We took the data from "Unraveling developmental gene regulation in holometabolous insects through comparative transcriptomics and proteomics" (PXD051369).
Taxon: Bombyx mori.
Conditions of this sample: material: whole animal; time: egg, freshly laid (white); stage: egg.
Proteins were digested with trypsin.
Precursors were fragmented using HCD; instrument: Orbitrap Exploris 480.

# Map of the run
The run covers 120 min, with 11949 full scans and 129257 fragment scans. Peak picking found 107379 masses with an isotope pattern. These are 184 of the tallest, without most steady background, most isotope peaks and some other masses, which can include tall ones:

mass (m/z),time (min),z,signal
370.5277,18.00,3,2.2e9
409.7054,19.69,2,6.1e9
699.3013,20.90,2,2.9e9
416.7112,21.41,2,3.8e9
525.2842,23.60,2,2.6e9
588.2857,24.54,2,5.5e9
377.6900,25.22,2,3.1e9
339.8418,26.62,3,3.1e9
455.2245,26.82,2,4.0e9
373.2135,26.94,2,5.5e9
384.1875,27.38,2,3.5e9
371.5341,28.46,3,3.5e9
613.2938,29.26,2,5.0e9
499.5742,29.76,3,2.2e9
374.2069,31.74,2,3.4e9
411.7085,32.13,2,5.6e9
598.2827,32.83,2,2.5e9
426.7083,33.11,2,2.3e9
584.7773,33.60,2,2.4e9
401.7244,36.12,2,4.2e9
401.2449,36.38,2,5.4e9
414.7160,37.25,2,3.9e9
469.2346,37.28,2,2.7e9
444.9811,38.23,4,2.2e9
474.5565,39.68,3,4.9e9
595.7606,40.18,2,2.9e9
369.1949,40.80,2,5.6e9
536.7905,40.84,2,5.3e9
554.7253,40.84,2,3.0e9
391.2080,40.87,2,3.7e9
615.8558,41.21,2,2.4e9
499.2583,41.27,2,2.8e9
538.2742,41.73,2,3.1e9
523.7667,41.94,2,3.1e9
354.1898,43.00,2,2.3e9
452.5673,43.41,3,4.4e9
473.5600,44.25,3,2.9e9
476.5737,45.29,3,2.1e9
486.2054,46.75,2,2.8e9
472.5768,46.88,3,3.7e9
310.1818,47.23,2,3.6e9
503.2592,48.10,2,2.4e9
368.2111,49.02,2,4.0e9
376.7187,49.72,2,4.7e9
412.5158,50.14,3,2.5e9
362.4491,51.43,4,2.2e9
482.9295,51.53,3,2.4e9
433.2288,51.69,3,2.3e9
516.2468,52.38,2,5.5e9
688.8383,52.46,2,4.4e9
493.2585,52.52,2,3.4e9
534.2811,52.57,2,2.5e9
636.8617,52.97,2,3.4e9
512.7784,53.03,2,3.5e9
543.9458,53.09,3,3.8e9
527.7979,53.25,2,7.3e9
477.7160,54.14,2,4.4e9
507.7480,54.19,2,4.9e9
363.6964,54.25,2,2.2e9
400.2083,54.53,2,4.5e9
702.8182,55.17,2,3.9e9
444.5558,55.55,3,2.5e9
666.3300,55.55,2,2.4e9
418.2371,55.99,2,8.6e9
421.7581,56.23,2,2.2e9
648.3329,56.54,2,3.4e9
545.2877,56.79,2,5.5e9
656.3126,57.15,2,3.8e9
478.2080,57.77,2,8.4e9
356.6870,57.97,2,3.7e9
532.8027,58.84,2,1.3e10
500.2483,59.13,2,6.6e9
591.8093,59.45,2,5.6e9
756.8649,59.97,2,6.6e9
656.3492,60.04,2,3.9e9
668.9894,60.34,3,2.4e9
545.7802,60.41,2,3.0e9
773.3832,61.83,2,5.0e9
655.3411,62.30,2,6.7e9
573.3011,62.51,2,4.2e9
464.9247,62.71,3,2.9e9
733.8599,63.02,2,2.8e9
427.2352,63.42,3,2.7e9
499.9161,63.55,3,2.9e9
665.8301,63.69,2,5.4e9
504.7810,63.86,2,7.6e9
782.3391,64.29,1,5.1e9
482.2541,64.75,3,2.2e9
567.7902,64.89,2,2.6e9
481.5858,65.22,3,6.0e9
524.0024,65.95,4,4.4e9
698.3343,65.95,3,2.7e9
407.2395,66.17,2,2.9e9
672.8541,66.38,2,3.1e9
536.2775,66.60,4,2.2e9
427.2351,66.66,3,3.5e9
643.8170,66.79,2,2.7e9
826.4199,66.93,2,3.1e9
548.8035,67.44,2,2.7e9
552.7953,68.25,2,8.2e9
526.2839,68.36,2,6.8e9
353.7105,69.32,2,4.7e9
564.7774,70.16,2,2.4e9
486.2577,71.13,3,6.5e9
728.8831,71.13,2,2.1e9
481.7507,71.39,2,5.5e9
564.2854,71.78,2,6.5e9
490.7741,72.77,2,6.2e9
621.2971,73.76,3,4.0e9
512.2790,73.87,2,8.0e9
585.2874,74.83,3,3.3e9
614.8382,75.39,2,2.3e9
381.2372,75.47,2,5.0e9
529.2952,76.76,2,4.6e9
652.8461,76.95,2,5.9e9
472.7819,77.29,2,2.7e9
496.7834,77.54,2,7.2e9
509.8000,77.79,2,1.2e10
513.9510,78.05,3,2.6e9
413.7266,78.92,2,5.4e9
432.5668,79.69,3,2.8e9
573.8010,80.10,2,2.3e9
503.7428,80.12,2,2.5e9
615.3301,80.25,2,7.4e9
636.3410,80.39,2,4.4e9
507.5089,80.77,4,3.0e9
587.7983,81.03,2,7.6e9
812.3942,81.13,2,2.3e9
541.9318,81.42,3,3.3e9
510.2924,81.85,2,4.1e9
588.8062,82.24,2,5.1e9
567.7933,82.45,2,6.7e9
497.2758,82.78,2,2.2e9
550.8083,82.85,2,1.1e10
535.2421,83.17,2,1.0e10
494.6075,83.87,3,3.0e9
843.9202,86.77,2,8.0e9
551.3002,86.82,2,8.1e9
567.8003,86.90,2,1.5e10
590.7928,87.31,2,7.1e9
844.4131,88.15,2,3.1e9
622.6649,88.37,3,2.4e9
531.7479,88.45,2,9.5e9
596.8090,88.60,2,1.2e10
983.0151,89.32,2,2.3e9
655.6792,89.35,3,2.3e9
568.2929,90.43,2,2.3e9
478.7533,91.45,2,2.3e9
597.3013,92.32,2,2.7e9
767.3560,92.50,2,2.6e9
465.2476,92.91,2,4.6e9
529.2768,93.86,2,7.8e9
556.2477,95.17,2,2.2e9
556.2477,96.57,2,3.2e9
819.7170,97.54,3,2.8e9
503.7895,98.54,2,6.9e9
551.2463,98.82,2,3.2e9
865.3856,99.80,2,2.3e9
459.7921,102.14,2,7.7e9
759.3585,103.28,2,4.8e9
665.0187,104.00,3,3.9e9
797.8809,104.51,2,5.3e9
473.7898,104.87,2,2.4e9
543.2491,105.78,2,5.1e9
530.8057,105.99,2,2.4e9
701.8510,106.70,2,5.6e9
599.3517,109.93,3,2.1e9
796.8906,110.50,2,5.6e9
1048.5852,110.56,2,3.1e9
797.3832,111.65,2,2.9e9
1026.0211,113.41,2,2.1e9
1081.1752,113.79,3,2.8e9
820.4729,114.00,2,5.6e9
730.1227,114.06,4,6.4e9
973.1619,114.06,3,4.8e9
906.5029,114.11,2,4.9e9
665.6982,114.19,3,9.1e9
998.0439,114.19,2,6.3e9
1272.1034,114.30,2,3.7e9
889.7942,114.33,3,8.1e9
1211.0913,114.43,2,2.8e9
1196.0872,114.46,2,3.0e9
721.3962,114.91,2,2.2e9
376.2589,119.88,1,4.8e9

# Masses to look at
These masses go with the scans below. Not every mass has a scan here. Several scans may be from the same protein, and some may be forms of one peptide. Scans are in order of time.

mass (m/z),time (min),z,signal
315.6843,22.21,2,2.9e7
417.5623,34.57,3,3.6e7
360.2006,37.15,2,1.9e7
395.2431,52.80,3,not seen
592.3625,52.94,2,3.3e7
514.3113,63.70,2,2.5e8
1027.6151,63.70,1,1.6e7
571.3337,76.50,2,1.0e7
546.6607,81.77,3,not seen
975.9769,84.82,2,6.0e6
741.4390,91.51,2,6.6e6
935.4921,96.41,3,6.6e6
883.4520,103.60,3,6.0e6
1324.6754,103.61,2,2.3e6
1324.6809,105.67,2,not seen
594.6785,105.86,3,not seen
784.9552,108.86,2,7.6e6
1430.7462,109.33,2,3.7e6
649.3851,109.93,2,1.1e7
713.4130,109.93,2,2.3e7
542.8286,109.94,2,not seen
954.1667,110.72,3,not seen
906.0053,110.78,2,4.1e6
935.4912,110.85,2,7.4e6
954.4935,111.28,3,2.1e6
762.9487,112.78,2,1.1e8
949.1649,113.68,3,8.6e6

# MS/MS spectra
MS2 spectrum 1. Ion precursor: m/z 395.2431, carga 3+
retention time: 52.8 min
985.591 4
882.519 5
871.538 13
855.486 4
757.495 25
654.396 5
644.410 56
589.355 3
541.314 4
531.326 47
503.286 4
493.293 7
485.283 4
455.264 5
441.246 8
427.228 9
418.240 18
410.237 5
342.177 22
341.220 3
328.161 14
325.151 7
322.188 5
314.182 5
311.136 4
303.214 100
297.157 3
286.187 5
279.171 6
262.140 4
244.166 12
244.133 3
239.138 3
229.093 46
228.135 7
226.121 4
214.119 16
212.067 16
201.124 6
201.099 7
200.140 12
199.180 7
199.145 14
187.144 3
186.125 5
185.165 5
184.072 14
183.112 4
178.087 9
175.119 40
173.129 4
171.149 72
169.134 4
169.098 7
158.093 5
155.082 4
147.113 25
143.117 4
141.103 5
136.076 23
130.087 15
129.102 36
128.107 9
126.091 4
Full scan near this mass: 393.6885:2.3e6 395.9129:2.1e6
Assignment: VVNNLIIDKR
Chance of being right: 0.99
Other contenders: -
Annotation: 158.093 = y1-NH3; 171.149 = a2; 175.119 = y1; 186.125 = internal VN-CO; 199.145 = b2; 200.140 = internal NL-CO; 201.099 = internal NN-CO; 214.119 = internal VN; 228.135 = internal NL; 229.093 = internal NN; 286.187 = y2-NH3; 303.214 = y2; 328.161 = internal VNN; 341.220 = internal NLI; 342.177 = internal NNL; 418.240 = y3; 427.228 = b4; 441.246 = internal VNNL; 455.264 = internal NNLI; 493.293 = y8++; 531.326 = y4; 644.410 = y5; 757.495 = y6; 871.538 = y7

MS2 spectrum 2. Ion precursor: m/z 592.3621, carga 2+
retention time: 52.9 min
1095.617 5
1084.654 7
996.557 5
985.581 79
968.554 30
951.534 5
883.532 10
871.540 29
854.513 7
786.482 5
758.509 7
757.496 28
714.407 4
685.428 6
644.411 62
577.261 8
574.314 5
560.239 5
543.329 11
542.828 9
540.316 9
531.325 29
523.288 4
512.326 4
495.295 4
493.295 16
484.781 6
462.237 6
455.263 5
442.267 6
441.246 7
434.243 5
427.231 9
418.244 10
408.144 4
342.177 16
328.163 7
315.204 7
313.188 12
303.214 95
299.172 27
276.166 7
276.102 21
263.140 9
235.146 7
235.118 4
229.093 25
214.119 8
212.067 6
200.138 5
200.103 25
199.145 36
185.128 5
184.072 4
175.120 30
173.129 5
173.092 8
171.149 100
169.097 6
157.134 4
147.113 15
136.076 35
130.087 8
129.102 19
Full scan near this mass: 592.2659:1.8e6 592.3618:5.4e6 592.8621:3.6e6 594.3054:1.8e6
Same neutral mass as scan 1, in a different charge state and at about the same time. Shared peaks include that scan's y1, y2, y3, y4, y5, y6, y7 and y8++.
Assignment: VVNNLIIDKR
Chance of being right: 0.99
Other contenders: -
Annotation: 171.149 = a2; 175.120 = y1; 199.145 = b2; 214.119 = internal VN; 229.093 = internal NN; 303.214 = y2; 313.188 = b3; 328.163 = internal VNN; 342.177 = internal NNL; 418.244 = y3; 427.231 = b4; 441.246 = internal VNNL; 455.263 = internal NNLI; 484.781 = y8-NH3++; 493.295 = y8++; 523.288 = b5-NH3; 531.325 = y4; 540.316 = b5; 542.828 = y9++; 543.329 = y9++ isotope; 644.411 = y5; 757.496 = y6; 854.513 = y7-NH3; 871.540 = y7; 968.554 = y8-NH3; 985.581 = y8; 1084.654 = y9

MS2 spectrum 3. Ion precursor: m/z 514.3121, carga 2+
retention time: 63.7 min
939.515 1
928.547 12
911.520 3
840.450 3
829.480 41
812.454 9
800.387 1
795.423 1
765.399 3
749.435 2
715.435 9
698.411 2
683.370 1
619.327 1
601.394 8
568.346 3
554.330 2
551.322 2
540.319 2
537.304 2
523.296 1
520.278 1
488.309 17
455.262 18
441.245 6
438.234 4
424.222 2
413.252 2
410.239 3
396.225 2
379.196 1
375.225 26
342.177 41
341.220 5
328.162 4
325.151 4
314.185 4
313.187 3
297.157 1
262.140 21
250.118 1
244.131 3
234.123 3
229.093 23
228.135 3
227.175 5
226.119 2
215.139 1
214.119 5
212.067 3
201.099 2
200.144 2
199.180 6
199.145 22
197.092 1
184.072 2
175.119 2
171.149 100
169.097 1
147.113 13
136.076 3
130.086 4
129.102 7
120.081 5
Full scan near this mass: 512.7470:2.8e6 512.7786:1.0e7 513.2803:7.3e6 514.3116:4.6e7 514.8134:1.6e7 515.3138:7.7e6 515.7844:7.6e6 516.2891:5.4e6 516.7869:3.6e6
Against scan 1, this peptide measures about 156.10 Da lighter. Shared peaks include that scan's b2. Moved by the same mass: that scan's y2 to 147.113 (y1 here), y3 to 262.140 (y2 here), y4 to 375.225 (y3 here), y5 to 488.309 (y4 here), y6 to 601.394 (y5 here).
Assignment: VVNNLIIDK
Chance of being right: 0.99
Other contenders: -
Annotation: 129.102 = y1-H2O; 130.086 = y1-NH3; 147.113 = y1; 171.149 = a2; 199.145 = b2; 199.180 = internal LI-CO; 201.099 = internal NN-CO; 214.119 = internal VN; 227.175 = internal LI; 228.135 = internal NL; 229.093 = internal NN; 244.131 = y2-H2O; 262.140 = y2; 313.187 = b3; 328.162 = internal VNN; 341.220 = internal NLI; 342.177 = internal NNL; 375.225 = y3; 441.245 = internal VNNL; 455.262 = internal NNLI; 488.309 = y4; 540.319 = b5; 601.394 = y5; 698.411 = y6-NH3; 715.435 = y6; 812.454 = y7-NH3; 829.480 = y7; 911.520 = y8-NH3; 928.547 = y8

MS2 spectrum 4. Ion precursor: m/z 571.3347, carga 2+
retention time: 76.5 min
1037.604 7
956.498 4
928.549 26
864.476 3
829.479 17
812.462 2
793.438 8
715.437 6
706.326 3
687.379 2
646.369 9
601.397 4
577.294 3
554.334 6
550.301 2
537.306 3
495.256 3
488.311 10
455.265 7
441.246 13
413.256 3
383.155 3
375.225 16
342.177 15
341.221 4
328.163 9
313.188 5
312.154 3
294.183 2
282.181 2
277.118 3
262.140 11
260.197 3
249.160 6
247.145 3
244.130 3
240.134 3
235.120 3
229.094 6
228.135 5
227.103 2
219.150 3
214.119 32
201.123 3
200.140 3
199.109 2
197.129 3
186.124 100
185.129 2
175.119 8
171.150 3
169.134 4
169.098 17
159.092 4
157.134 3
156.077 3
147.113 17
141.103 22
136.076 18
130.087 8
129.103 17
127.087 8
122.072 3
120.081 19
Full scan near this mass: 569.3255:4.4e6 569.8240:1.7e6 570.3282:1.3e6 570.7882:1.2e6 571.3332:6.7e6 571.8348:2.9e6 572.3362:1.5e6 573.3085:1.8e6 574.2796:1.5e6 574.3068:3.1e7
Relative to scan 3, this peptide measures about 114.05 Da heavier. Shared peaks include that scan's y1, y2, y3, y4, y5, y6, y7 and y8. Moved by the same mass: that scan's b2 to 313.188 (b3 here).
Assignment: NVVNNLIIDK
Chance of being right: 0.99
Other contenders: -
Annotation: 129.103 = y1-H2O; 130.087 = y1-NH3; 147.113 = y1; 186.124 = a2; 200.140 = internal NL-CO; 214.119 = b2; 228.135 = internal NL; 229.094 = internal NN; 244.130 = y2-H2O; 262.140 = y2; 313.188 = b3; 328.163 = internal VNN; 341.221 = internal NLI; 342.177 = internal NNL; 375.225 = y3; 441.246 = internal VNNL; 455.265 = internal NNLI; 488.311 = y4; 601.397 = y5; 715.437 = y6; 812.462 = y7-NH3; 829.479 = y7; 928.549 = y8

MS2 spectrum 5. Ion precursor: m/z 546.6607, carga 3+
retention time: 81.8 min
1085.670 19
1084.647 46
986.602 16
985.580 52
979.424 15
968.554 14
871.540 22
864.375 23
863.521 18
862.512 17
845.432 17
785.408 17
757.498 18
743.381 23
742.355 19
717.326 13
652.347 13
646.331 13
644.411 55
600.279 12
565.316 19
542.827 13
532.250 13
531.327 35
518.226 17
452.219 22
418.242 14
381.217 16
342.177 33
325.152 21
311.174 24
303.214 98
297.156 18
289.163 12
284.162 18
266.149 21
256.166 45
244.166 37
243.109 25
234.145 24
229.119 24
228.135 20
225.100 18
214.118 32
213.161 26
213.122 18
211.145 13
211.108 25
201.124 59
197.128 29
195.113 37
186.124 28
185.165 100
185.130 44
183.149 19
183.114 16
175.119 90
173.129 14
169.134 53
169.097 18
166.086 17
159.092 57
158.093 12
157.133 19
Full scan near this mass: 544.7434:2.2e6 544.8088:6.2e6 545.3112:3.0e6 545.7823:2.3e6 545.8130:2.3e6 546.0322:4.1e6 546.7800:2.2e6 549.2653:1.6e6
Compared with scan 2, the neutral mass is about 454.25 Da heavier. Recurring here: scan 2's y3, y4, y5, y6, y7, y8, y9 and y9++.
Assignment: IVQNVVNNLIIDKR
Chance of being right: 0.99
Other contenders: -
Annotation: 158.093 = y1-NH3; 175.119 = y1; 185.165 = a2; 213.161 = b2; 303.214 = y2; 342.177 = internal VQN; 418.242 = y3; 531.327 = y4; 542.827 = y9++; 644.411 = y5; 757.498 = y6; 871.540 = y7; 968.554 = y8-NH3; 985.580 = y8; 1084.647 = y9

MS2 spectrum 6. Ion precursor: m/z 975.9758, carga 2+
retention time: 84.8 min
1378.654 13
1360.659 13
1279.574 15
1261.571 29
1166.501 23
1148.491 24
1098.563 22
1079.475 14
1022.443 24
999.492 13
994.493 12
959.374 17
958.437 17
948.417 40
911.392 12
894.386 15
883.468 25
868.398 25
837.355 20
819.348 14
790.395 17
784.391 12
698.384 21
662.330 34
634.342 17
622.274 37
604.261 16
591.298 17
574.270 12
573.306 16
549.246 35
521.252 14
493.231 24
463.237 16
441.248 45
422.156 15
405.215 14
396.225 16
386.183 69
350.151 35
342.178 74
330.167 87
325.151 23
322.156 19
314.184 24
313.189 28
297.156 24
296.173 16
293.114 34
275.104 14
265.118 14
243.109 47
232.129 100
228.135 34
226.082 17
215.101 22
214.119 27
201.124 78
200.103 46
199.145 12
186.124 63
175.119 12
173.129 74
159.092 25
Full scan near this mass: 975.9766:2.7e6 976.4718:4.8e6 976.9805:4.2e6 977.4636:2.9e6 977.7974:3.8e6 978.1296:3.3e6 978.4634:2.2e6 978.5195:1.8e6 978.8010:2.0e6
Assignment: SLEYESQGQGSIVQNVVN
Chance of being right: 0.99
Other contenders: -
Annotation: 173.129 = a2; 201.124 = b2; 214.119 = y2-H2O; 215.101 = y2-NH3; 232.129 = y2; 243.109 = internal GQG; 313.189 = y3-H2O; 330.167 = b3; 342.178 = internal VQN; 422.156 = internal EYE; 441.248 = internal VQNV; 493.231 = b4; 573.306 = y5; 604.261 = b5-H2O; 622.274 = b5; 819.348 = b7-H2O; 837.355 = b7; 894.386 = b8; 1022.443 = b9; 1079.475 = b10; 1148.491 = b11-H2O; 1166.501 = b11; 1261.571 = b12-H2O; 1279.574 = b12; 1378.654 = b13

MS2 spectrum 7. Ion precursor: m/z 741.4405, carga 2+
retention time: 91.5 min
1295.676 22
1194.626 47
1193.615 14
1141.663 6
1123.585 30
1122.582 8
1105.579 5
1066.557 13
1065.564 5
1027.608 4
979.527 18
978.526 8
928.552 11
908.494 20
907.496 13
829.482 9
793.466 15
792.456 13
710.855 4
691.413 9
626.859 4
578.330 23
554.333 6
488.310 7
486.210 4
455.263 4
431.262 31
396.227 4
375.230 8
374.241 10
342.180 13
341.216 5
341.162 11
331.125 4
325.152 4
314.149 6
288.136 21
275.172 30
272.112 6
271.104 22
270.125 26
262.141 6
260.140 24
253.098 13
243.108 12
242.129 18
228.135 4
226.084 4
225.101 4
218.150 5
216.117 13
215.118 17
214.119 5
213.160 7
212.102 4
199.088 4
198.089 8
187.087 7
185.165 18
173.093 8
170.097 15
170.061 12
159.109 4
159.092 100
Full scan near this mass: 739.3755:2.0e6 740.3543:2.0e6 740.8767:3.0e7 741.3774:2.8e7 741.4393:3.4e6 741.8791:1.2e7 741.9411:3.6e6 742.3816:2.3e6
Compared with scan 5, this peptide measures about 156.09 Da lighter. Recurring here: that scan's b2. Shifted by that mass: scan 5's y3 to 262.141 (y2 here), y4 to 375.230 (y3 here), y5 to 488.310 (y4 here), y8 to 829.482 (y7 here), y9 to 928.552 (y8 here).
Assignment: IVQNVVNNLIIDK
Chance of being right: 0.90
Other contenders: -
Annotation: 185.165 = a2; 213.160 = b2; 262.141 = y2; 341.216 = b3; 375.230 = y3; 455.263 = b4; 488.310 = y4; 554.333 = b5; 626.859 = y11-NH3++; 829.482 = y7; 928.552 = y8; 1141.663 = y10

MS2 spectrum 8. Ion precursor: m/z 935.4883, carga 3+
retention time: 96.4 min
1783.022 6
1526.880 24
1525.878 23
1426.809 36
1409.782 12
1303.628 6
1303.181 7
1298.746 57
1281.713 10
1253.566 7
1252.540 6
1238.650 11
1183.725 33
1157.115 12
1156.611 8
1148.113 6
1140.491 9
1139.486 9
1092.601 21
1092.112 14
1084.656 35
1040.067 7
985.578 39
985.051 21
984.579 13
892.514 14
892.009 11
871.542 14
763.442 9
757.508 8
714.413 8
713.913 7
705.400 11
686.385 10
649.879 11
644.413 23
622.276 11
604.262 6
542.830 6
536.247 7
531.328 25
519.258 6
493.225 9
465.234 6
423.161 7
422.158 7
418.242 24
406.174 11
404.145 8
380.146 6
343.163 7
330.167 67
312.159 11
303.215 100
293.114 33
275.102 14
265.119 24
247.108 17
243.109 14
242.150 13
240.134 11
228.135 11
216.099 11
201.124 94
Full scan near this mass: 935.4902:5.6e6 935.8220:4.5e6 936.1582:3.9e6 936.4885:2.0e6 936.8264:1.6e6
Relative to scan 6, this peptide measures about 853.51 Da heavier. The peaks in common include scan 6's b2, b3, b4 and b5. Shifted by that mass: scan 6's y5 to 1426.809 (y12 here).
Assignment: SLEYESQGQGSIVQN(deam)VVNNLIIDKR
Chance of being right: 0.99
Other contenders: -
Annotation: 201.124 = b2; 216.099 = internal SQ; 228.135 = internal VQ; 243.109 = internal GQG; 265.119 = internal EY-CO; 275.102 = internal EY-H2O; 293.114 = internal EY; 303.215 = y2; 312.159 = b3-H2O; 330.167 = b3; 343.163 = internal VQN(deam); 380.146 = internal YES; 404.145 = internal EYE-H2O; 418.242 = y3; 422.158 = internal EYE; 465.234 = a4; 493.225 = b4; 531.328 = y4; 542.830 = y9++; 604.262 = b5-H2O; 622.276 = b5; 644.413 = y5; 649.879 = y11++; 705.400 = y12-NH3++; 713.913 = y12++; 714.413 = y12++ isotope; 757.508 = y6; 763.442 = y13++; 871.542 = y7; 892.009 = y16++; 892.514 = y16++ isotope; 985.578 = y8; 1040.067 = y19-NH3++; 1084.656 = y9; 1092.112 = y20++; 1148.113 = y21-NH3++; 1156.611 = y21++; 1157.115 = y21++ isotope; 1183.725 = y10; 1281.713 = y11-NH3; 1298.746 = y11; 1409.782 = y12-NH3; 1426.809 = y12; 1525.878 = y13; 1526.880 = y13 isotope; 1783.022 = y16

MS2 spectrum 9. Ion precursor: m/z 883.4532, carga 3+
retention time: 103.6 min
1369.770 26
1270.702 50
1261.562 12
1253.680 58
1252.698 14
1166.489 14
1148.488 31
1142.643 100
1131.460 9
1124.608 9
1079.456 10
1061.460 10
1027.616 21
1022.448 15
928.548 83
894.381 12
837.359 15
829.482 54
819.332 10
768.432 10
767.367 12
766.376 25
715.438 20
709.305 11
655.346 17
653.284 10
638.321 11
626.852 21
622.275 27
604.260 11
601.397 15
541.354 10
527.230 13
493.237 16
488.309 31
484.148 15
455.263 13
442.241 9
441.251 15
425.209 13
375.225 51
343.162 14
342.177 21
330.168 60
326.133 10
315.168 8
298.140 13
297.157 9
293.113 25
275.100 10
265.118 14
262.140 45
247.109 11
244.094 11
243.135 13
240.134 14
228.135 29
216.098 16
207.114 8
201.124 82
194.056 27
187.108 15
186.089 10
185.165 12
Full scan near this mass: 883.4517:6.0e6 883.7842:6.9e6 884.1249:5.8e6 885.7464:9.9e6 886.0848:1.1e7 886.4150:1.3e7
Relative to scan 8, the neutral mass is about 156.11 Da lighter. Shared peaks include scan 8's b2, b3, b4 and b5. Moved by the same mass: that scan's y3 to 262.140 (y2 here), y4 to 375.225 (y3 here), y5 to 488.309 (y4 here), y6 to 601.397 (y5 here), y7 to 715.438 (y6 here).
Assignment: SLEYESQGQGSIVQN(deam)VVNNLIIDK
Chance of being right: 0.99
Other contenders: -
Annotation: 186.089 = internal QG; 201.124 = b2; 216.098 = internal SQ; 228.135 = internal VQ; 243.135 = internal LE; 244.094 = internal QN(deam); 262.140 = y2; 265.118 = internal EY-CO; 293.113 = internal EY; 330.168 = b3; 342.177 = internal NNL; 343.162 = internal VQN(deam); 375.225 = y3; 455.263 = internal NNLI; 488.309 = y4; 493.237 = b4; 601.397 = y5; 604.260 = b5-H2O; 622.275 = b5; 626.852 = y11-H2O++; 709.305 = b6; 715.438 = y6; 829.482 = y7; 837.359 = b7; 894.381 = b8; 928.548 = y8; 1022.448 = b9; 1027.616 = y9; 1061.460 = b10-H2O; 1079.456 = b10; 1142.643 = y10; 1148.488 = b11-H2O; 1166.489 = b11; 1252.698 = y11-H2O; 1253.680 = y11-NH3; 1261.562 = b12-H2O; 1270.702 = y11; 1369.770 = y12

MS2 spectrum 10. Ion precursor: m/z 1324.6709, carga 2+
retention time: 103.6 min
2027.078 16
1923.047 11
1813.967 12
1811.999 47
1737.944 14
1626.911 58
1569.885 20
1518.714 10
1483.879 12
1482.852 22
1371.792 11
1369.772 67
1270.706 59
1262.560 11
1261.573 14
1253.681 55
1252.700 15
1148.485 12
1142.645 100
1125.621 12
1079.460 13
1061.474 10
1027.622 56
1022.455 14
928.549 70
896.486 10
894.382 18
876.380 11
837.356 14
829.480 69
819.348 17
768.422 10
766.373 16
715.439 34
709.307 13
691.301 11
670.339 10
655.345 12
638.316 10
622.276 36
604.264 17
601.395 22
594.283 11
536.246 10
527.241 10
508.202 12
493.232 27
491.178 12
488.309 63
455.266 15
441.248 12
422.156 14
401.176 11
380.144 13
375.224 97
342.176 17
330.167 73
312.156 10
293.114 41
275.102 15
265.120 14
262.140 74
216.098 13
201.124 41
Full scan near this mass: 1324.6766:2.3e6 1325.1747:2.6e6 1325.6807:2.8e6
The same neutral mass as scan 9, in a different charge state and at about the same time. Recurring here: scan 9's y5, y6, y7, y8, y9, y10, y11 and y12.
Assignment: SLEYESQGQGSIVQN(deam)VVNNLIIDK
Chance of being right: 0.99
Other contenders: -
Annotation: 201.124 = b2; 216.098 = internal SQ; 262.140 = y2; 265.120 = internal EY-CO; 275.102 = internal EY-H2O; 293.114 = internal EY; 312.156 = b3-H2O; 330.167 = b3; 342.176 = internal NNL; 375.224 = y3; 380.144 = internal YES; 401.176 = internal SQGQ; 422.156 = internal EYE; 441.248 = internal VNNL; 455.266 = internal NNLI; 488.309 = y4; 493.232 = b4; 508.202 = internal YESQ; 594.283 = a5; 601.395 = y5; 604.264 = b5-H2O; 622.276 = b5; 691.301 = b6-H2O; 709.307 = b6; 715.439 = y6; 819.348 = b7-H2O; 829.480 = y7; 837.356 = b7; 876.380 = b8-H2O; 894.382 = b8; 928.549 = y8; 1022.455 = b9; 1027.622 = y9; 1079.460 = b10; 1125.621 = y10-NH3; 1142.645 = y10; 1148.485 = b11-H2O; 1252.700 = y11-H2O; 1253.681 = y11-NH3; 1261.573 = b12-H2O; 1262.560 = b12-NH3; 1270.706 = y11; 1369.772 = y12; 1482.852 = y13; 1569.885 = y14; 1626.911 = y15; 1737.944 = y16-NH3; 1811.999 = y17; 1923.047 = y18-NH3; 2027.078 = y19

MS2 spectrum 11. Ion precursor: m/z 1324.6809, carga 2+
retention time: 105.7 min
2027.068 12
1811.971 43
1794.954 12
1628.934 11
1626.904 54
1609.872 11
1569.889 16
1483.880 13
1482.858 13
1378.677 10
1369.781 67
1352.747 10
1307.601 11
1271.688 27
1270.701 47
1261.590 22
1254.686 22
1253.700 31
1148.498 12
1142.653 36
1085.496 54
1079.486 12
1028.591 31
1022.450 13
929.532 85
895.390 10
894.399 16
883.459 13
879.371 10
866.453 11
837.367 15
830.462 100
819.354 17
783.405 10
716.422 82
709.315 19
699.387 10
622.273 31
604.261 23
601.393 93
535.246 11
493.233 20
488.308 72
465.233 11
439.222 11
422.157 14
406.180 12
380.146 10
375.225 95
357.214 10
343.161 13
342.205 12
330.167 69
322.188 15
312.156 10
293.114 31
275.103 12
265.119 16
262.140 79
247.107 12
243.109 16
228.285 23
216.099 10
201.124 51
The same neutral mass as scan 9, at another charge, but 2 min later. A modification may sit on another residue here, which would move the fragments between the two sites. Recurring here: that scan's b9, y2, y3, y4, y5, y10, y11 and y12.
Assignment: SLEYESQGQGSIVQNVVNN(deam)LIIDK
Chance of being right: 0.98
Other contenders: -
Annotation: 201.124 = b2; 216.099 = internal SQ; 243.109 = internal QN; 262.140 = y2; 265.119 = internal EY-CO; 275.103 = internal EY-H2O; 293.114 = internal EY; 312.156 = b3-H2O; 330.167 = b3; 342.205 = internal N(deam)LI; 343.161 = internal NN(deam)L; 357.214 = y3-H2O; 375.225 = y3; 380.146 = internal YES; 422.157 = internal EYE; 465.233 = a4; 488.308 = y4; 493.233 = b4; 601.393 = y5; 604.261 = b5-H2O; 622.273 = b5; 699.387 = y6-NH3; 709.315 = b6; 716.422 = y6; 819.354 = b7-H2O; 830.462 = y7; 837.367 = b7; 894.399 = b8; 929.532 = y8; 1022.450 = b9; 1028.591 = y9; 1142.653 = y10; 1148.498 = b11-H2O; 1261.590 = b12-H2O; 1270.701 = y11; 1352.747 = y12-NH3; 1369.781 = y12; 1482.858 = y13; 1569.889 = y14; 1609.872 = y15-NH3; 1626.904 = y15; 1794.954 = y17-NH3; 1811.971 = y17; 2027.068 = y19

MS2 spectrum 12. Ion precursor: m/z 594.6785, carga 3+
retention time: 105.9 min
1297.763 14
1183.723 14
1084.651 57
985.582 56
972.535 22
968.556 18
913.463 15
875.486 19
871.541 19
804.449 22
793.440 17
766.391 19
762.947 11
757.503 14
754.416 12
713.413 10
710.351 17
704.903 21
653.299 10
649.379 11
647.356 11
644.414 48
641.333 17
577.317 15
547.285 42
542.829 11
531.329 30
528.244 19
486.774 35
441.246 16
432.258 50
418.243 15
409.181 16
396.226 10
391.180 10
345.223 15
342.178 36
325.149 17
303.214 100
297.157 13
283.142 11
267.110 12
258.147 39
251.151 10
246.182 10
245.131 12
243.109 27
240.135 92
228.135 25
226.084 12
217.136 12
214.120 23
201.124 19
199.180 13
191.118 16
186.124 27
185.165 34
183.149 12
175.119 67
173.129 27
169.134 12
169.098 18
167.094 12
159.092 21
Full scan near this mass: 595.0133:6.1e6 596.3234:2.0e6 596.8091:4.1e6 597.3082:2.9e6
Relative to scan 5, this peptide measures about 144.05 Da heavier. Shared peaks include that scan's y3, y4, y5, y6, y7, y8, y9 and y9++.
Assignment: GSIVQNVVNNLIIDKR
Chance of being right: 0.99
Other contenders: -
Annotation: 173.129 = internal SI-CO; 175.119 = y1; 186.124 = internal NV-CO; 201.124 = internal SI; 214.120 = internal NV; 228.135 = internal VQ; 240.135 = b3-H2O; 243.109 = internal QN; 258.147 = b3; 303.214 = y2; 342.178 = internal VQN; 418.243 = y3; 441.246 = internal VQNV; 531.329 = y4; 542.829 = y9++; 644.414 = y5; 649.379 = y11++; 704.903 = y12-NH3++; 713.413 = y12++; 757.503 = y6; 762.947 = y13++; 871.541 = y7; 968.556 = y8-NH3; 985.582 = y8; 1084.651 = y9; 1183.723 = y10; 1297.763 = y11

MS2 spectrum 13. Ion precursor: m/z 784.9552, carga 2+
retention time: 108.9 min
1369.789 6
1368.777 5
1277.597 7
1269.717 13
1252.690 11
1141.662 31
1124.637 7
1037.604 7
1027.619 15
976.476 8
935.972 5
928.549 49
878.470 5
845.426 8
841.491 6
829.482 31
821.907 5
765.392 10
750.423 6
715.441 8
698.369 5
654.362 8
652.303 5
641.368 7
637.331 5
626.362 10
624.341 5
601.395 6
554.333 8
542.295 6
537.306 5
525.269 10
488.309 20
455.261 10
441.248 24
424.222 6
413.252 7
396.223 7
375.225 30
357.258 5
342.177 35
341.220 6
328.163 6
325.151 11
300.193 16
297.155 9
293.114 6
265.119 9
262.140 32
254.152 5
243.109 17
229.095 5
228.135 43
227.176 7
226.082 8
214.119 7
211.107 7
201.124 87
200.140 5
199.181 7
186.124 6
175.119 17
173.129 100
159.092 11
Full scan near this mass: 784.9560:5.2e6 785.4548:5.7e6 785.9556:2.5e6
Compared with scan 7, this peptide measures about 87.03 Da heavier. Recurring here: scan 7's y2, y3, y4, y7, y8 and y10. Shifted by that mass: that scan's b2 to 300.193 (b3 here), b4 to 542.295 (b5 here), b5 to 641.368 (b6 here).
Assignment: SIVQNVVNNLIIDK
Chance of being right: 0.99
Other contenders: -
Annotation: 173.129 = a2; 186.124 = internal NV-CO; 199.181 = internal LI-CO; 200.140 = internal VQ-CO; 201.124 = b2; 214.119 = internal NV; 227.176 = internal LI; 228.135 = internal VQ; 229.095 = internal NN; 243.109 = internal QN; 262.140 = y2; 300.193 = b3; 328.163 = internal VNN; 341.220 = internal IVQ; 342.177 = internal VQN; 375.225 = y3; 441.248 = internal VQNV; 455.261 = internal IVQN; 488.309 = y4; 525.269 = b5-NH3; 542.295 = b5; 601.395 = y5; 624.341 = b6-NH3; 626.362 = y11-H2O++; 641.368 = b6; 715.441 = y6; 829.482 = y7; 928.549 = y8; 1027.619 = y9; 1124.637 = y10-NH3; 1141.662 = y10; 1252.690 = y11-NH3; 1269.717 = y11; 1368.777 = y12; 1369.789 = y12 isotope

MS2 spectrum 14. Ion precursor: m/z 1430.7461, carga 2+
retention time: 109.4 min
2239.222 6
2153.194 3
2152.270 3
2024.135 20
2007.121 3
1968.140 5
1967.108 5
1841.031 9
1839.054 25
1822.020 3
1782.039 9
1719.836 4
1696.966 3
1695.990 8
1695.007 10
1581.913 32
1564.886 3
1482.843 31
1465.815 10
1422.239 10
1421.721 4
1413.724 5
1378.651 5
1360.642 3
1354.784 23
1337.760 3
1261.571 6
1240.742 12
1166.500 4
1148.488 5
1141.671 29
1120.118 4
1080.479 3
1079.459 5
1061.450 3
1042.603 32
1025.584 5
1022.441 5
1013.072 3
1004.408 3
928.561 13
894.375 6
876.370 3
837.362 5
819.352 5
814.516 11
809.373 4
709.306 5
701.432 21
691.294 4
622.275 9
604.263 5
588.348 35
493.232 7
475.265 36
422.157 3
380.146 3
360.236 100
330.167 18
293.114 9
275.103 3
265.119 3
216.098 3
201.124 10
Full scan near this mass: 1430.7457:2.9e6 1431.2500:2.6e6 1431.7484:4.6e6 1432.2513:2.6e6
Compared with scan 8, the neutral mass is about 56.03 Da heavier. Shared peaks include that scan's b2, b3, b4 and b5. Shifted by that mass, divided by the ion's charge: that scan's y11 to 1354.784, y12 to 1482.843, y13 to 1581.913, y16 to 1839.054, y20++ to 1120.118.
Assignment: SLEYESQGQGSIVQNVVNNLIIDK(cam)R
Chance of being right: 0.75
Other contenders: -
Annotation: 201.124 = b2; 216.098 = internal SQ; 265.119 = internal EY-CO; 275.103 = internal EY-H2O; 293.114 = internal EY; 330.167 = b3; 360.236 = y2; 380.146 = internal YES; 422.157 = internal EYE; 475.265 = y3; 493.232 = b4; 588.348 = y4; 604.263 = b5-H2O; 622.275 = b5; 691.294 = b6-H2O; 701.432 = y5; 709.306 = b6; 809.373 = a7; 814.516 = y6; 819.352 = b7-H2O; 837.362 = b7; 876.370 = b8-H2O; 928.561 = y7; 1022.441 = b9; 1025.584 = y8-NH3; 1042.603 = y8; 1061.450 = b10-H2O; 1079.459 = b10; 1120.118 = y20++; 1141.671 = y9; 1148.488 = b11-H2O; 1166.500 = b11; 1240.742 = y10; 1261.571 = b12-H2O; 1337.760 = y11-NH3; 1354.784 = y11; 1360.642 = b13-H2O; 1378.651 = b13; 1422.239 = precursor-NH3++; 1465.815 = y12-NH3; 1482.843 = y12; 1564.886 = y13-NH3; 1581.913 = y13; 1695.007 = y14; 1719.836 = b16; 1782.039 = y15; 1822.020 = y16-NH3; 1839.054 = y16; 1967.108 = y17; 2007.121 = y18-NH3; 2024.135 = y18; 2239.222 = y20

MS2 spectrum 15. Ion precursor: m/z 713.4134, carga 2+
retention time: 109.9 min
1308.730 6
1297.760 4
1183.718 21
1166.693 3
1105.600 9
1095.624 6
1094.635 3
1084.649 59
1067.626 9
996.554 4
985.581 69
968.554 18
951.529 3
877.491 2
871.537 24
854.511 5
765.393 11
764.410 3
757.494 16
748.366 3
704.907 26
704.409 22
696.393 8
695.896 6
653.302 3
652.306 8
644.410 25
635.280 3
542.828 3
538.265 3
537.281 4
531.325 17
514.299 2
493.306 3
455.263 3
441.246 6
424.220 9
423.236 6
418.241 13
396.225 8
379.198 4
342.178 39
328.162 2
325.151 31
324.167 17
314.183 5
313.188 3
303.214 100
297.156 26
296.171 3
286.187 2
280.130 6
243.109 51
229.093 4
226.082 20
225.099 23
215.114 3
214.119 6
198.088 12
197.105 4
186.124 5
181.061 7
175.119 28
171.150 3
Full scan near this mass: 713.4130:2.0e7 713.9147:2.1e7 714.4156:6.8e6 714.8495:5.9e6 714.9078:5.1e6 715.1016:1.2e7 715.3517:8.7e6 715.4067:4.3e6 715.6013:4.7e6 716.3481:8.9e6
Relative to scan 5, this peptide measures about 212.15 Da lighter. The peaks in common include scan 5's y3, y4, y5, y6, y7, y8, y9 and y9++.
Assignment: QNVVNNLIIDKR
Chance of being right: 0.99
Other contenders: -
Annotation: 175.119 = y1; 186.124 = internal NV-CO; 214.119 = internal NV; 215.114 = a2; 225.099 = b2-H2O; 226.082 = b2-NH3; 229.093 = internal NN; 243.109 = b2; 286.187 = y2-NH3; 303.214 = y2; 313.188 = internal NVV; 314.183 = a3; 324.167 = b3-H2O; 325.151 = b3-NH3; 328.162 = internal VNN; 342.178 = b3; 418.241 = y3; 423.236 = b4-H2O; 424.220 = b4-NH3; 441.246 = b4; 455.263 = internal NNLI; 514.299 = y4-NH3; 531.325 = y4; 537.281 = b5-H2O; 538.265 = b5-NH3; 542.828 = y9++; 644.410 = y5; 652.306 = b6-NH3; 704.409 = precursor-H2O++; 704.907 = precursor-NH3++; 757.494 = y6; 764.410 = b7-H2O; 765.393 = b7-NH3; 854.511 = y7-NH3; 871.537 = y7; 877.491 = b8-H2O; 968.554 = y8-NH3; 985.581 = y8; 1067.626 = y9-NH3; 1084.649 = y9; 1105.600 = b10-H2O; 1166.693 = y10-NH3; 1183.718 = y10; 1297.760 = y11

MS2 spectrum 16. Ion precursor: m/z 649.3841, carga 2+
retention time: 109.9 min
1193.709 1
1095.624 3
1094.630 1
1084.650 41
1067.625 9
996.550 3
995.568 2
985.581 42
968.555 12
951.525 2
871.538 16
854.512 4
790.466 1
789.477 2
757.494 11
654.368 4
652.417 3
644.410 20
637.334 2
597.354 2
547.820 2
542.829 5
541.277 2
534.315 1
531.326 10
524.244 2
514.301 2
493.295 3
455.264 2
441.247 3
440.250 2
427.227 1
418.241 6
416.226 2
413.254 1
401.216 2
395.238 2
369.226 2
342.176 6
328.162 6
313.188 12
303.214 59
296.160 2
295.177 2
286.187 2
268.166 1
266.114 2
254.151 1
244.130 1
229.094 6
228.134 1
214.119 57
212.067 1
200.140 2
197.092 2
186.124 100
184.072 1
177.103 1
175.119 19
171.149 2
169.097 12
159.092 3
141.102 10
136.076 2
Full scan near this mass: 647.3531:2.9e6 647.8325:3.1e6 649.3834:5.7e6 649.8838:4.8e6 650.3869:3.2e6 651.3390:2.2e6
Compared with scan 2, this peptide measures about 114.04 Da heavier. The peaks in common include that scan's y4, y5, y6, y7, y8, y8++, y9 and y9++. Shifted by that mass: scan 2's b2 to 313.188 (b3 here), b3 to 427.227 (b4 here), b4 to 541.277 (b5 here).
Assignment: NVVNNLIIDKR
Chance of being right: 0.99
Other contenders: -
Annotation: 175.119 = y1; 186.124 = a2; 197.092 = b2-NH3; 200.140 = internal NL-CO; 214.119 = b2; 228.134 = internal NL; 229.094 = internal NN; 244.130 = internal DK; 286.187 = y2-NH3; 295.177 = b3-H2O; 296.160 = b3-NH3; 303.214 = y2; 313.188 = b3; 328.162 = internal VNN; 342.176 = internal NNL; 401.216 = y3-NH3; 418.241 = y3; 427.227 = b4; 441.247 = internal VNNL; 455.264 = internal NNLI; 493.295 = y8++; 514.301 = y4-NH3; 524.244 = b5-NH3; 531.326 = y4; 534.315 = y9-NH3++; 541.277 = b5; 542.829 = y9++; 637.334 = b6-NH3; 644.410 = y5; 757.494 = y6; 854.512 = y7-NH3; 871.538 = y7; 968.555 = y8-NH3; 985.581 = y8; 1067.625 = y9-NH3; 1084.650 = y9

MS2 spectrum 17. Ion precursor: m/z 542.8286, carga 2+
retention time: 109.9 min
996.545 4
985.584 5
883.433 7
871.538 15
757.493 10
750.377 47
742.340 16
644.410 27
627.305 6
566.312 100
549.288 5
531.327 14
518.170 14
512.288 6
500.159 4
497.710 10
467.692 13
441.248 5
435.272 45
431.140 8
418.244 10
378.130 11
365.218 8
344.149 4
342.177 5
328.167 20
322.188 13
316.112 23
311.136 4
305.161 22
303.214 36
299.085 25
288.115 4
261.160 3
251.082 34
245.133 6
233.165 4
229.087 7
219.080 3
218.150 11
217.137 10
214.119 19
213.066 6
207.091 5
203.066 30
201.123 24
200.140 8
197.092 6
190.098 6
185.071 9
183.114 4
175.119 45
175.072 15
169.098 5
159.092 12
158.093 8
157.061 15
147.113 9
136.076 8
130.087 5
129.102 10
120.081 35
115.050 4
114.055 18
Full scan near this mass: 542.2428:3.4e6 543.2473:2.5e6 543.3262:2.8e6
Relative to scan 1, the neutral mass is about 99.06 Da lighter. The peaks in common include that scan's y1, y2, y3, y4, y5, y6 and y7. Shifted by that mass: that scan's b4 to 328.167 (b3 here).
Assignment: VNNLIIDKR
Chance of being right: 0.99
Other contenders: -
Annotation: 158.093 = y1-NH3; 175.119 = y1; 197.092 = b2-NH3; 214.119 = b2; 303.214 = y2; 311.136 = b3-NH3; 328.167 = b3; 342.177 = internal NNL; 418.244 = y3; 441.248 = b4; 531.327 = y4; 644.410 = y5; 757.493 = y6; 871.538 = y7; 985.584 = y8

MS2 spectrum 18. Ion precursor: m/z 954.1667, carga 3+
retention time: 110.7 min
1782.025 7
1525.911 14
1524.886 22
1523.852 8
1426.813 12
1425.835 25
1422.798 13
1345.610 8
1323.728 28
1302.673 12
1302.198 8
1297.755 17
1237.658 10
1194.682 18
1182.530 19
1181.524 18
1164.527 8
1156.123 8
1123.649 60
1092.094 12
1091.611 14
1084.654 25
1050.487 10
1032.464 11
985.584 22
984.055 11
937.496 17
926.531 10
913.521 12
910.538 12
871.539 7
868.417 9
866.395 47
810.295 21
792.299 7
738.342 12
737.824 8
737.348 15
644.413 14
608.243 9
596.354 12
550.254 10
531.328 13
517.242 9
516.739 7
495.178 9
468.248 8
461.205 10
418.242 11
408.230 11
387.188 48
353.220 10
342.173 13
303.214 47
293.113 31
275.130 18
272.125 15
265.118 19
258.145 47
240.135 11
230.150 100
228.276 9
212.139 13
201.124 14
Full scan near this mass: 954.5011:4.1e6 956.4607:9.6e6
Compared with scan 8, this peptide measures about 56.04 Da heavier. Shared peaks include that scan's y2, y3, y4, y5, y7, y8 and y9.
Assignment: (cam)-SLEYESQGQGSIVQNVVNNLIIDKR
Chance of being right: 0.70
Other contenders: -
Annotation: 201.124 = internal SI; 230.150 = a2; 240.135 = b2-H2O; 258.145 = b2; 265.118 = internal EY-CO; 293.113 = internal EY; 303.214 = y2; 387.188 = b3; 418.242 = y3; 531.328 = y4; 550.254 = b4; 644.413 = y5; 871.539 = y7; 984.055 = y18++; 985.584 = y8; 1084.654 = y9; 1091.611 = y20++; 1156.123 = y21++; 1237.658 = y22++; 1297.755 = y11; 1302.198 = y23++; 1425.835 = y12; 1524.886 = y13; 1782.025 = y16

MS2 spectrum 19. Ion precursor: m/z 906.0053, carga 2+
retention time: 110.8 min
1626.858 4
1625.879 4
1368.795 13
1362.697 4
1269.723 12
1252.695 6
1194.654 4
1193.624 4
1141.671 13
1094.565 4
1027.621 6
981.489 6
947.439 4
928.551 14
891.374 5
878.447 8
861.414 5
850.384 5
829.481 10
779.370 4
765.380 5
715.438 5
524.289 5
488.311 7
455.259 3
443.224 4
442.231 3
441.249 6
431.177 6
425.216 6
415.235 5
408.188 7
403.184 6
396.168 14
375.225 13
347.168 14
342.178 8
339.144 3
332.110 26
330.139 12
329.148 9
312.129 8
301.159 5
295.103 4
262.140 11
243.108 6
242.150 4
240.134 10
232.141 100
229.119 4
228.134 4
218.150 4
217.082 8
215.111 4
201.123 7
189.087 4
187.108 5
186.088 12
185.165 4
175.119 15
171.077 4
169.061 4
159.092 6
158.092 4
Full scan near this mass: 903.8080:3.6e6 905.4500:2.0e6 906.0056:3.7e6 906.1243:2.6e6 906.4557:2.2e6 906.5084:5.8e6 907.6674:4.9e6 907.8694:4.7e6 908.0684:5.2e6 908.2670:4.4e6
Relative to scan 13, the neutral mass is about 242.10 Da heavier. Shared peaks include scan 13's y4, y6, y7, y8, y9, y10, y11 and y12. Moved by the same mass: that scan's b2 to 443.224 (b5 here).
Assignment: GQGSIVQNVVNNLIIDK
Chance of being right: 0.99
Other contenders: -
Annotation: 158.092 = a2; 169.061 = b2-NH3; 186.088 = b2; 215.111 = a3; 243.108 = b3; 262.140 = y2; 312.129 = b4-H2O; 330.139 = b4; 342.178 = internal VQN; 375.225 = y3; 415.235 = a5; 425.216 = b5-H2O; 441.249 = internal VQNV; 443.224 = b5; 488.311 = y4; 524.289 = b6-H2O; 715.438 = y6; 829.481 = y7; 928.551 = y8; 1027.621 = y9; 1141.671 = y10; 1252.695 = y11-NH3; 1269.723 = y11; 1368.795 = y12

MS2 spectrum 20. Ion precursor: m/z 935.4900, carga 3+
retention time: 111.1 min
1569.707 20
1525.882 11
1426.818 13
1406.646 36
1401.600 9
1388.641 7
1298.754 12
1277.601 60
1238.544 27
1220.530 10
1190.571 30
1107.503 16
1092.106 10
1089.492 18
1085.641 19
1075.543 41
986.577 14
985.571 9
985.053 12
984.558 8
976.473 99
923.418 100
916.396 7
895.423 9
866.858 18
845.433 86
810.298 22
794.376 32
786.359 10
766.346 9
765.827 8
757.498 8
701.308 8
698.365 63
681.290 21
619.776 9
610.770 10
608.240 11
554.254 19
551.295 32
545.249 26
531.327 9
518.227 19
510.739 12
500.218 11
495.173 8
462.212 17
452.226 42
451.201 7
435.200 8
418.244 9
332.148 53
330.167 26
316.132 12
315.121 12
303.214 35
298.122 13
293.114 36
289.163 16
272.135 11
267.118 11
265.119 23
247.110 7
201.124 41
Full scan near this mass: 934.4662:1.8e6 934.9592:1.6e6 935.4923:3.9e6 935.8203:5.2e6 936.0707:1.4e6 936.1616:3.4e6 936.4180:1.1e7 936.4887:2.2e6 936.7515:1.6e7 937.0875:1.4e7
Same precursor as scan 8, but 15 min later. A modification may sit on another residue here, which would move the fragments between the two sites. The peaks in common include scan 8's y2, y3, y4, y6, y11, y12, y13 and y20++.
Assignment: SLEYESQGQGSIVQNVVNN(deam)LIIDKR
Chance of being right: 0.65
Other contenders: SLEYESQGQGSIVQNVVN(deam)NLIIDKR [0.35]
The fragments leave the site open.
Annotation (top candidate): 201.124 = b2; 303.214 = y2; 330.167 = b3; 418.244 = y3; 531.327 = y4; 757.498 = y6; 984.558 = y18++; 985.053 = y18++ isotope; 986.577 = y8; 1085.641 = y9; 1092.106 = y20++; 1298.754 = y11; 1426.818 = y12; 1525.882 = y13

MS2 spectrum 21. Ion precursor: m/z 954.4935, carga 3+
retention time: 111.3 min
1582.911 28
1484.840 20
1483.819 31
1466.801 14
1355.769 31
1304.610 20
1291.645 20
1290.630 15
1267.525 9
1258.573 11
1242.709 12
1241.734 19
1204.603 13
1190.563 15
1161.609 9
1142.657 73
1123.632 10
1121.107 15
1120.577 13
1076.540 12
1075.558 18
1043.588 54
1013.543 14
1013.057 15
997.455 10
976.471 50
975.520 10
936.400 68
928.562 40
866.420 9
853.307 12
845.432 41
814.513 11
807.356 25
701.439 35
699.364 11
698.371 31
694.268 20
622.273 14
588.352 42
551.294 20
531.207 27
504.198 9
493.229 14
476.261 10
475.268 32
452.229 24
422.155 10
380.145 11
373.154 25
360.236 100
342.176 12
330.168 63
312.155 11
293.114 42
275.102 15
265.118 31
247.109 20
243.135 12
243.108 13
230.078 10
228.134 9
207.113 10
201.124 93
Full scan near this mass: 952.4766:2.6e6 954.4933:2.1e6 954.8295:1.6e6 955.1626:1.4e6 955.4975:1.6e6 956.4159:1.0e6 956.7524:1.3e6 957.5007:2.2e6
Assignment: SLEYESQGQGSIVQNVVNNLIIDK(cm)R
Chance of being right: 0.35
Other contenders: -
Annotation: 201.124 = b2; 243.108 = internal GQG; 312.155 = b3-H2O; 330.168 = b3; 342.176 = internal VQN; 380.145 = internal YES; 422.155 = internal EYE; 493.229 = b4; 622.273 = b5; 1013.057 = y18++; 1043.588 = y8; 1142.657 = y9; 1241.734 = y10; 1355.769 = y11; 1466.801 = y12-NH3; 1483.819 = y12; 1582.911 = y13

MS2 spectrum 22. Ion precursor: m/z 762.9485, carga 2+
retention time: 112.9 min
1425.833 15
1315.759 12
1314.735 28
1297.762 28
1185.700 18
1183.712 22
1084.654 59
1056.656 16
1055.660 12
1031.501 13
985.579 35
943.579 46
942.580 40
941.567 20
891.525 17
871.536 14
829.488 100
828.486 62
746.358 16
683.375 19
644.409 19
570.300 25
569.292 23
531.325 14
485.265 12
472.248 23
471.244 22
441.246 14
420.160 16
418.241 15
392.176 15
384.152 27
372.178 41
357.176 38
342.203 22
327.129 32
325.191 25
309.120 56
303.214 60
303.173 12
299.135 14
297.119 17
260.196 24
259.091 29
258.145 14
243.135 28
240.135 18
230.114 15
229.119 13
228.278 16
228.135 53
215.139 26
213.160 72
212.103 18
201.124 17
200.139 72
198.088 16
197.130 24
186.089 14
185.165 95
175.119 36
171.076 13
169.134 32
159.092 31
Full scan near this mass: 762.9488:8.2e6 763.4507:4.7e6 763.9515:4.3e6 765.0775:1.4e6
Against scan 15, this peptide measures about 99.07 Da heavier. Recurring here: that scan's y3, y4, y5, y7, y8, y9, y10 and y11. Shifted by that mass: that scan's b3 to 441.246 (b4 here).
Assignment: VQNVVNNLIIDKR
Chance of being right: 0.99
Other contenders: -
Annotation: 175.119 = y1; 200.139 = a2; 228.135 = b2; 303.214 = y2; 342.203 = internal IID; 418.241 = y3; 441.246 = b4; 531.325 = y4; 644.409 = y5; 871.536 = y7; 985.579 = y8; 1084.654 = y9; 1183.712 = y10; 1297.762 = y11

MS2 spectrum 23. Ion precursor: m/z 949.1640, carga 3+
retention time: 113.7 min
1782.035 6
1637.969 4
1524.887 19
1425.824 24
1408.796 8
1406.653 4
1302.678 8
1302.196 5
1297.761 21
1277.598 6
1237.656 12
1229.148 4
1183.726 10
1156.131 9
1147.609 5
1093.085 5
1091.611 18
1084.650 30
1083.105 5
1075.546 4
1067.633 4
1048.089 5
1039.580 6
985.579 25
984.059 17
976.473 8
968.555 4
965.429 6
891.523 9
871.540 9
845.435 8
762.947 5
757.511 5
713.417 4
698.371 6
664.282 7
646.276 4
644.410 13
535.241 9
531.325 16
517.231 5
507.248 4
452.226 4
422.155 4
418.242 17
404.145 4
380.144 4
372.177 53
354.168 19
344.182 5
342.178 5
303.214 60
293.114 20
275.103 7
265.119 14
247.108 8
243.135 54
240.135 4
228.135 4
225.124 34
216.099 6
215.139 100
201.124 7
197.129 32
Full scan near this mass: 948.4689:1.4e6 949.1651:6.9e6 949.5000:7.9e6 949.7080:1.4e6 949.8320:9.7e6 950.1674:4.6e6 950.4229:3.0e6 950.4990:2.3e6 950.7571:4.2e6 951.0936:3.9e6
Relative to scan 8, this peptide measures about 41.03 Da heavier. Shared peaks include scan 8's y2, y3, y4, y5, y7, y8, y9 and y10.
Assignment: (ac)-SLEYESQGQGSIVQNVVNNLIIDKR
Chance of being right: 0.85
Other contenders: -
Annotation: 201.124 = internal SI; 215.139 = a2; 216.099 = internal SQ; 225.124 = b2-H2O; 228.135 = internal VQ; 243.135 = b2; 265.119 = internal EY-CO; 275.103 = internal EY-H2O; 293.114 = internal EY; 303.214 = y2; 342.178 = internal VQN; 344.182 = a3; 354.168 = b3-H2O; 372.177 = b3; 380.144 = internal YES; 404.145 = internal EYE-H2O; 418.242 = y3; 422.155 = internal EYE; 507.248 = a4; 517.231 = b4-H2O; 531.325 = y4; 535.241 = b4; 644.410 = y5; 646.276 = b5-H2O; 664.282 = b5; 713.417 = y12++; 762.947 = y13++; 871.540 = y7; 891.523 = y16++; 968.555 = y8-NH3; 984.059 = y18++; 985.579 = y8; 1039.580 = y19-NH3++; 1048.089 = y19++; 1067.633 = y9-NH3; 1084.650 = y9; 1091.611 = y20++; 1147.609 = y21-NH3++; 1156.131 = y21++; 1183.726 = y10; 1229.148 = y22-NH3++; 1237.656 = y22++; 1297.761 = y11; 1408.796 = y12-NH3; 1425.824 = y12; 1524.887 = y13; 1637.969 = y14; 1782.035 = y16

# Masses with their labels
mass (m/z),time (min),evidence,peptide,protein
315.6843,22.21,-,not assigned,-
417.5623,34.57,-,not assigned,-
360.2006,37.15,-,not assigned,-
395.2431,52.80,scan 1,VVNNLIIDKR,Low molecular mass lipoprotein PBMHP-12 (P09335)
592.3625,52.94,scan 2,VVNNLIIDKR,Low molecular mass lipoprotein PBMHP-12 (P09335)
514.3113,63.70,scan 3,VVNNLIIDK,Low molecular mass lipoprotein PBMHP-12 (P09335) (or a close relative)
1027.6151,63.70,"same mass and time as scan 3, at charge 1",VVNNLIIDK,Low molecular mass lipoprotein PBMHP-12 (P09335) (or a close relative)
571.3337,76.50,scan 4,NVVNNLIIDK,Low molecular mass lipoprotein PBMHP-12 (P09335) (or a close relative)
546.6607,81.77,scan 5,IVQNVVNNLIIDKR,Low molecular mass lipoprotein PBMHP-12 (P09335)
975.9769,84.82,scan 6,SLEYESQGQGSIVQNVVN,Low molecular mass lipoprotein PBMHP-12 (P09335)
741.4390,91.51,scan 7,IVQNVVNNLIIDK,Low molecular mass lipoprotein PBMHP-12 (P09335)
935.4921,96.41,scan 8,SLEYESQGQGSIVQN(deam)VVNNLIIDKR,Low molecular mass lipoprotein PBMHP-12 (P09335)
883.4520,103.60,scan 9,SLEYESQGQGSIVQN(deam)VVNNLIIDK,Low molecular mass lipoprotein PBMHP-12 (P09335)
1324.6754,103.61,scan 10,SLEYESQGQGSIVQN(deam)VVNNLIIDK,Low molecular mass lipoprotein PBMHP-12 (P09335)
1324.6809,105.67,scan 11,SLEYESQGQGSIVQNVVNN(deam)LIIDK,Low molecular mass lipoprotein PBMHP-12 (P09335)
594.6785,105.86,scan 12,GSIVQNVVNNLIIDKR,Low molecular mass lipoprotein PBMHP-12 (P09335)
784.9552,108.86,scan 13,SIVQNVVNNLIIDK,Low molecular mass lipoprotein PBMHP-12 (P09335)
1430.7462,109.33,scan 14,SLEYESQGQGSIVQNVVNNLIIDK(cam)R (uncertain),"Low molecular mass lipoprotein PBMHP-12 (P09335), if the peptide is right"
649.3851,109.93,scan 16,NVVNNLIIDKR,Low molecular mass lipoprotein PBMHP-12 (P09335)
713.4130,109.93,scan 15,QNVVNNLIIDKR,Low molecular mass lipoprotein PBMHP-12 (P09335)
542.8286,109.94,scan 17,VNNLIIDKR,Low molecular mass lipoprotein PBMHP-12 (P09335)
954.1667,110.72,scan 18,(cam)-SLEYESQGQGSIVQNVVNNLIIDKR (uncertain),"Low molecular mass lipoprotein PBMHP-12 (P09335), if the peptide is right"
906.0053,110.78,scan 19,GQGSIVQNVVNNLIIDK,Low molecular mass lipoprotein PBMHP-12 (P09335)
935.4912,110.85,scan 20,SLEYESQGQGSIVQNVVNN(deam)LIIDKR (site uncertain),Low molecular mass lipoprotein PBMHP-12 (P09335)
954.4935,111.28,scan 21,SLEYESQGQGSIVQNVVNNLIIDK(cm)R (only a guess),"Low molecular mass lipoprotein PBMHP-12 (P09335), if the peptide is right"
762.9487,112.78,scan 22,VQNVVNNLIIDKR,Low molecular mass lipoprotein PBMHP-12 (P09335)
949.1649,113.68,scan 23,(ac)-SLEYESQGQGSIVQNVVNNLIIDKR,Low molecular mass lipoprotein PBMHP-12 (P09335)

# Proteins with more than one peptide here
- Scans 1, 2, 3, 4, 5, 6, 7, 8, 9, 10, 11, 12, 13, 15, 16, 17, 19, 20, 22 and 23: 15 peptides of Low molecular mass lipoprotein PBMHP-12 (P09335). These scans cover residues 53-77 of its 264 residues. 2 of the peptides could also come from a close relative. Scans 14, 18 and 21 may belong here too.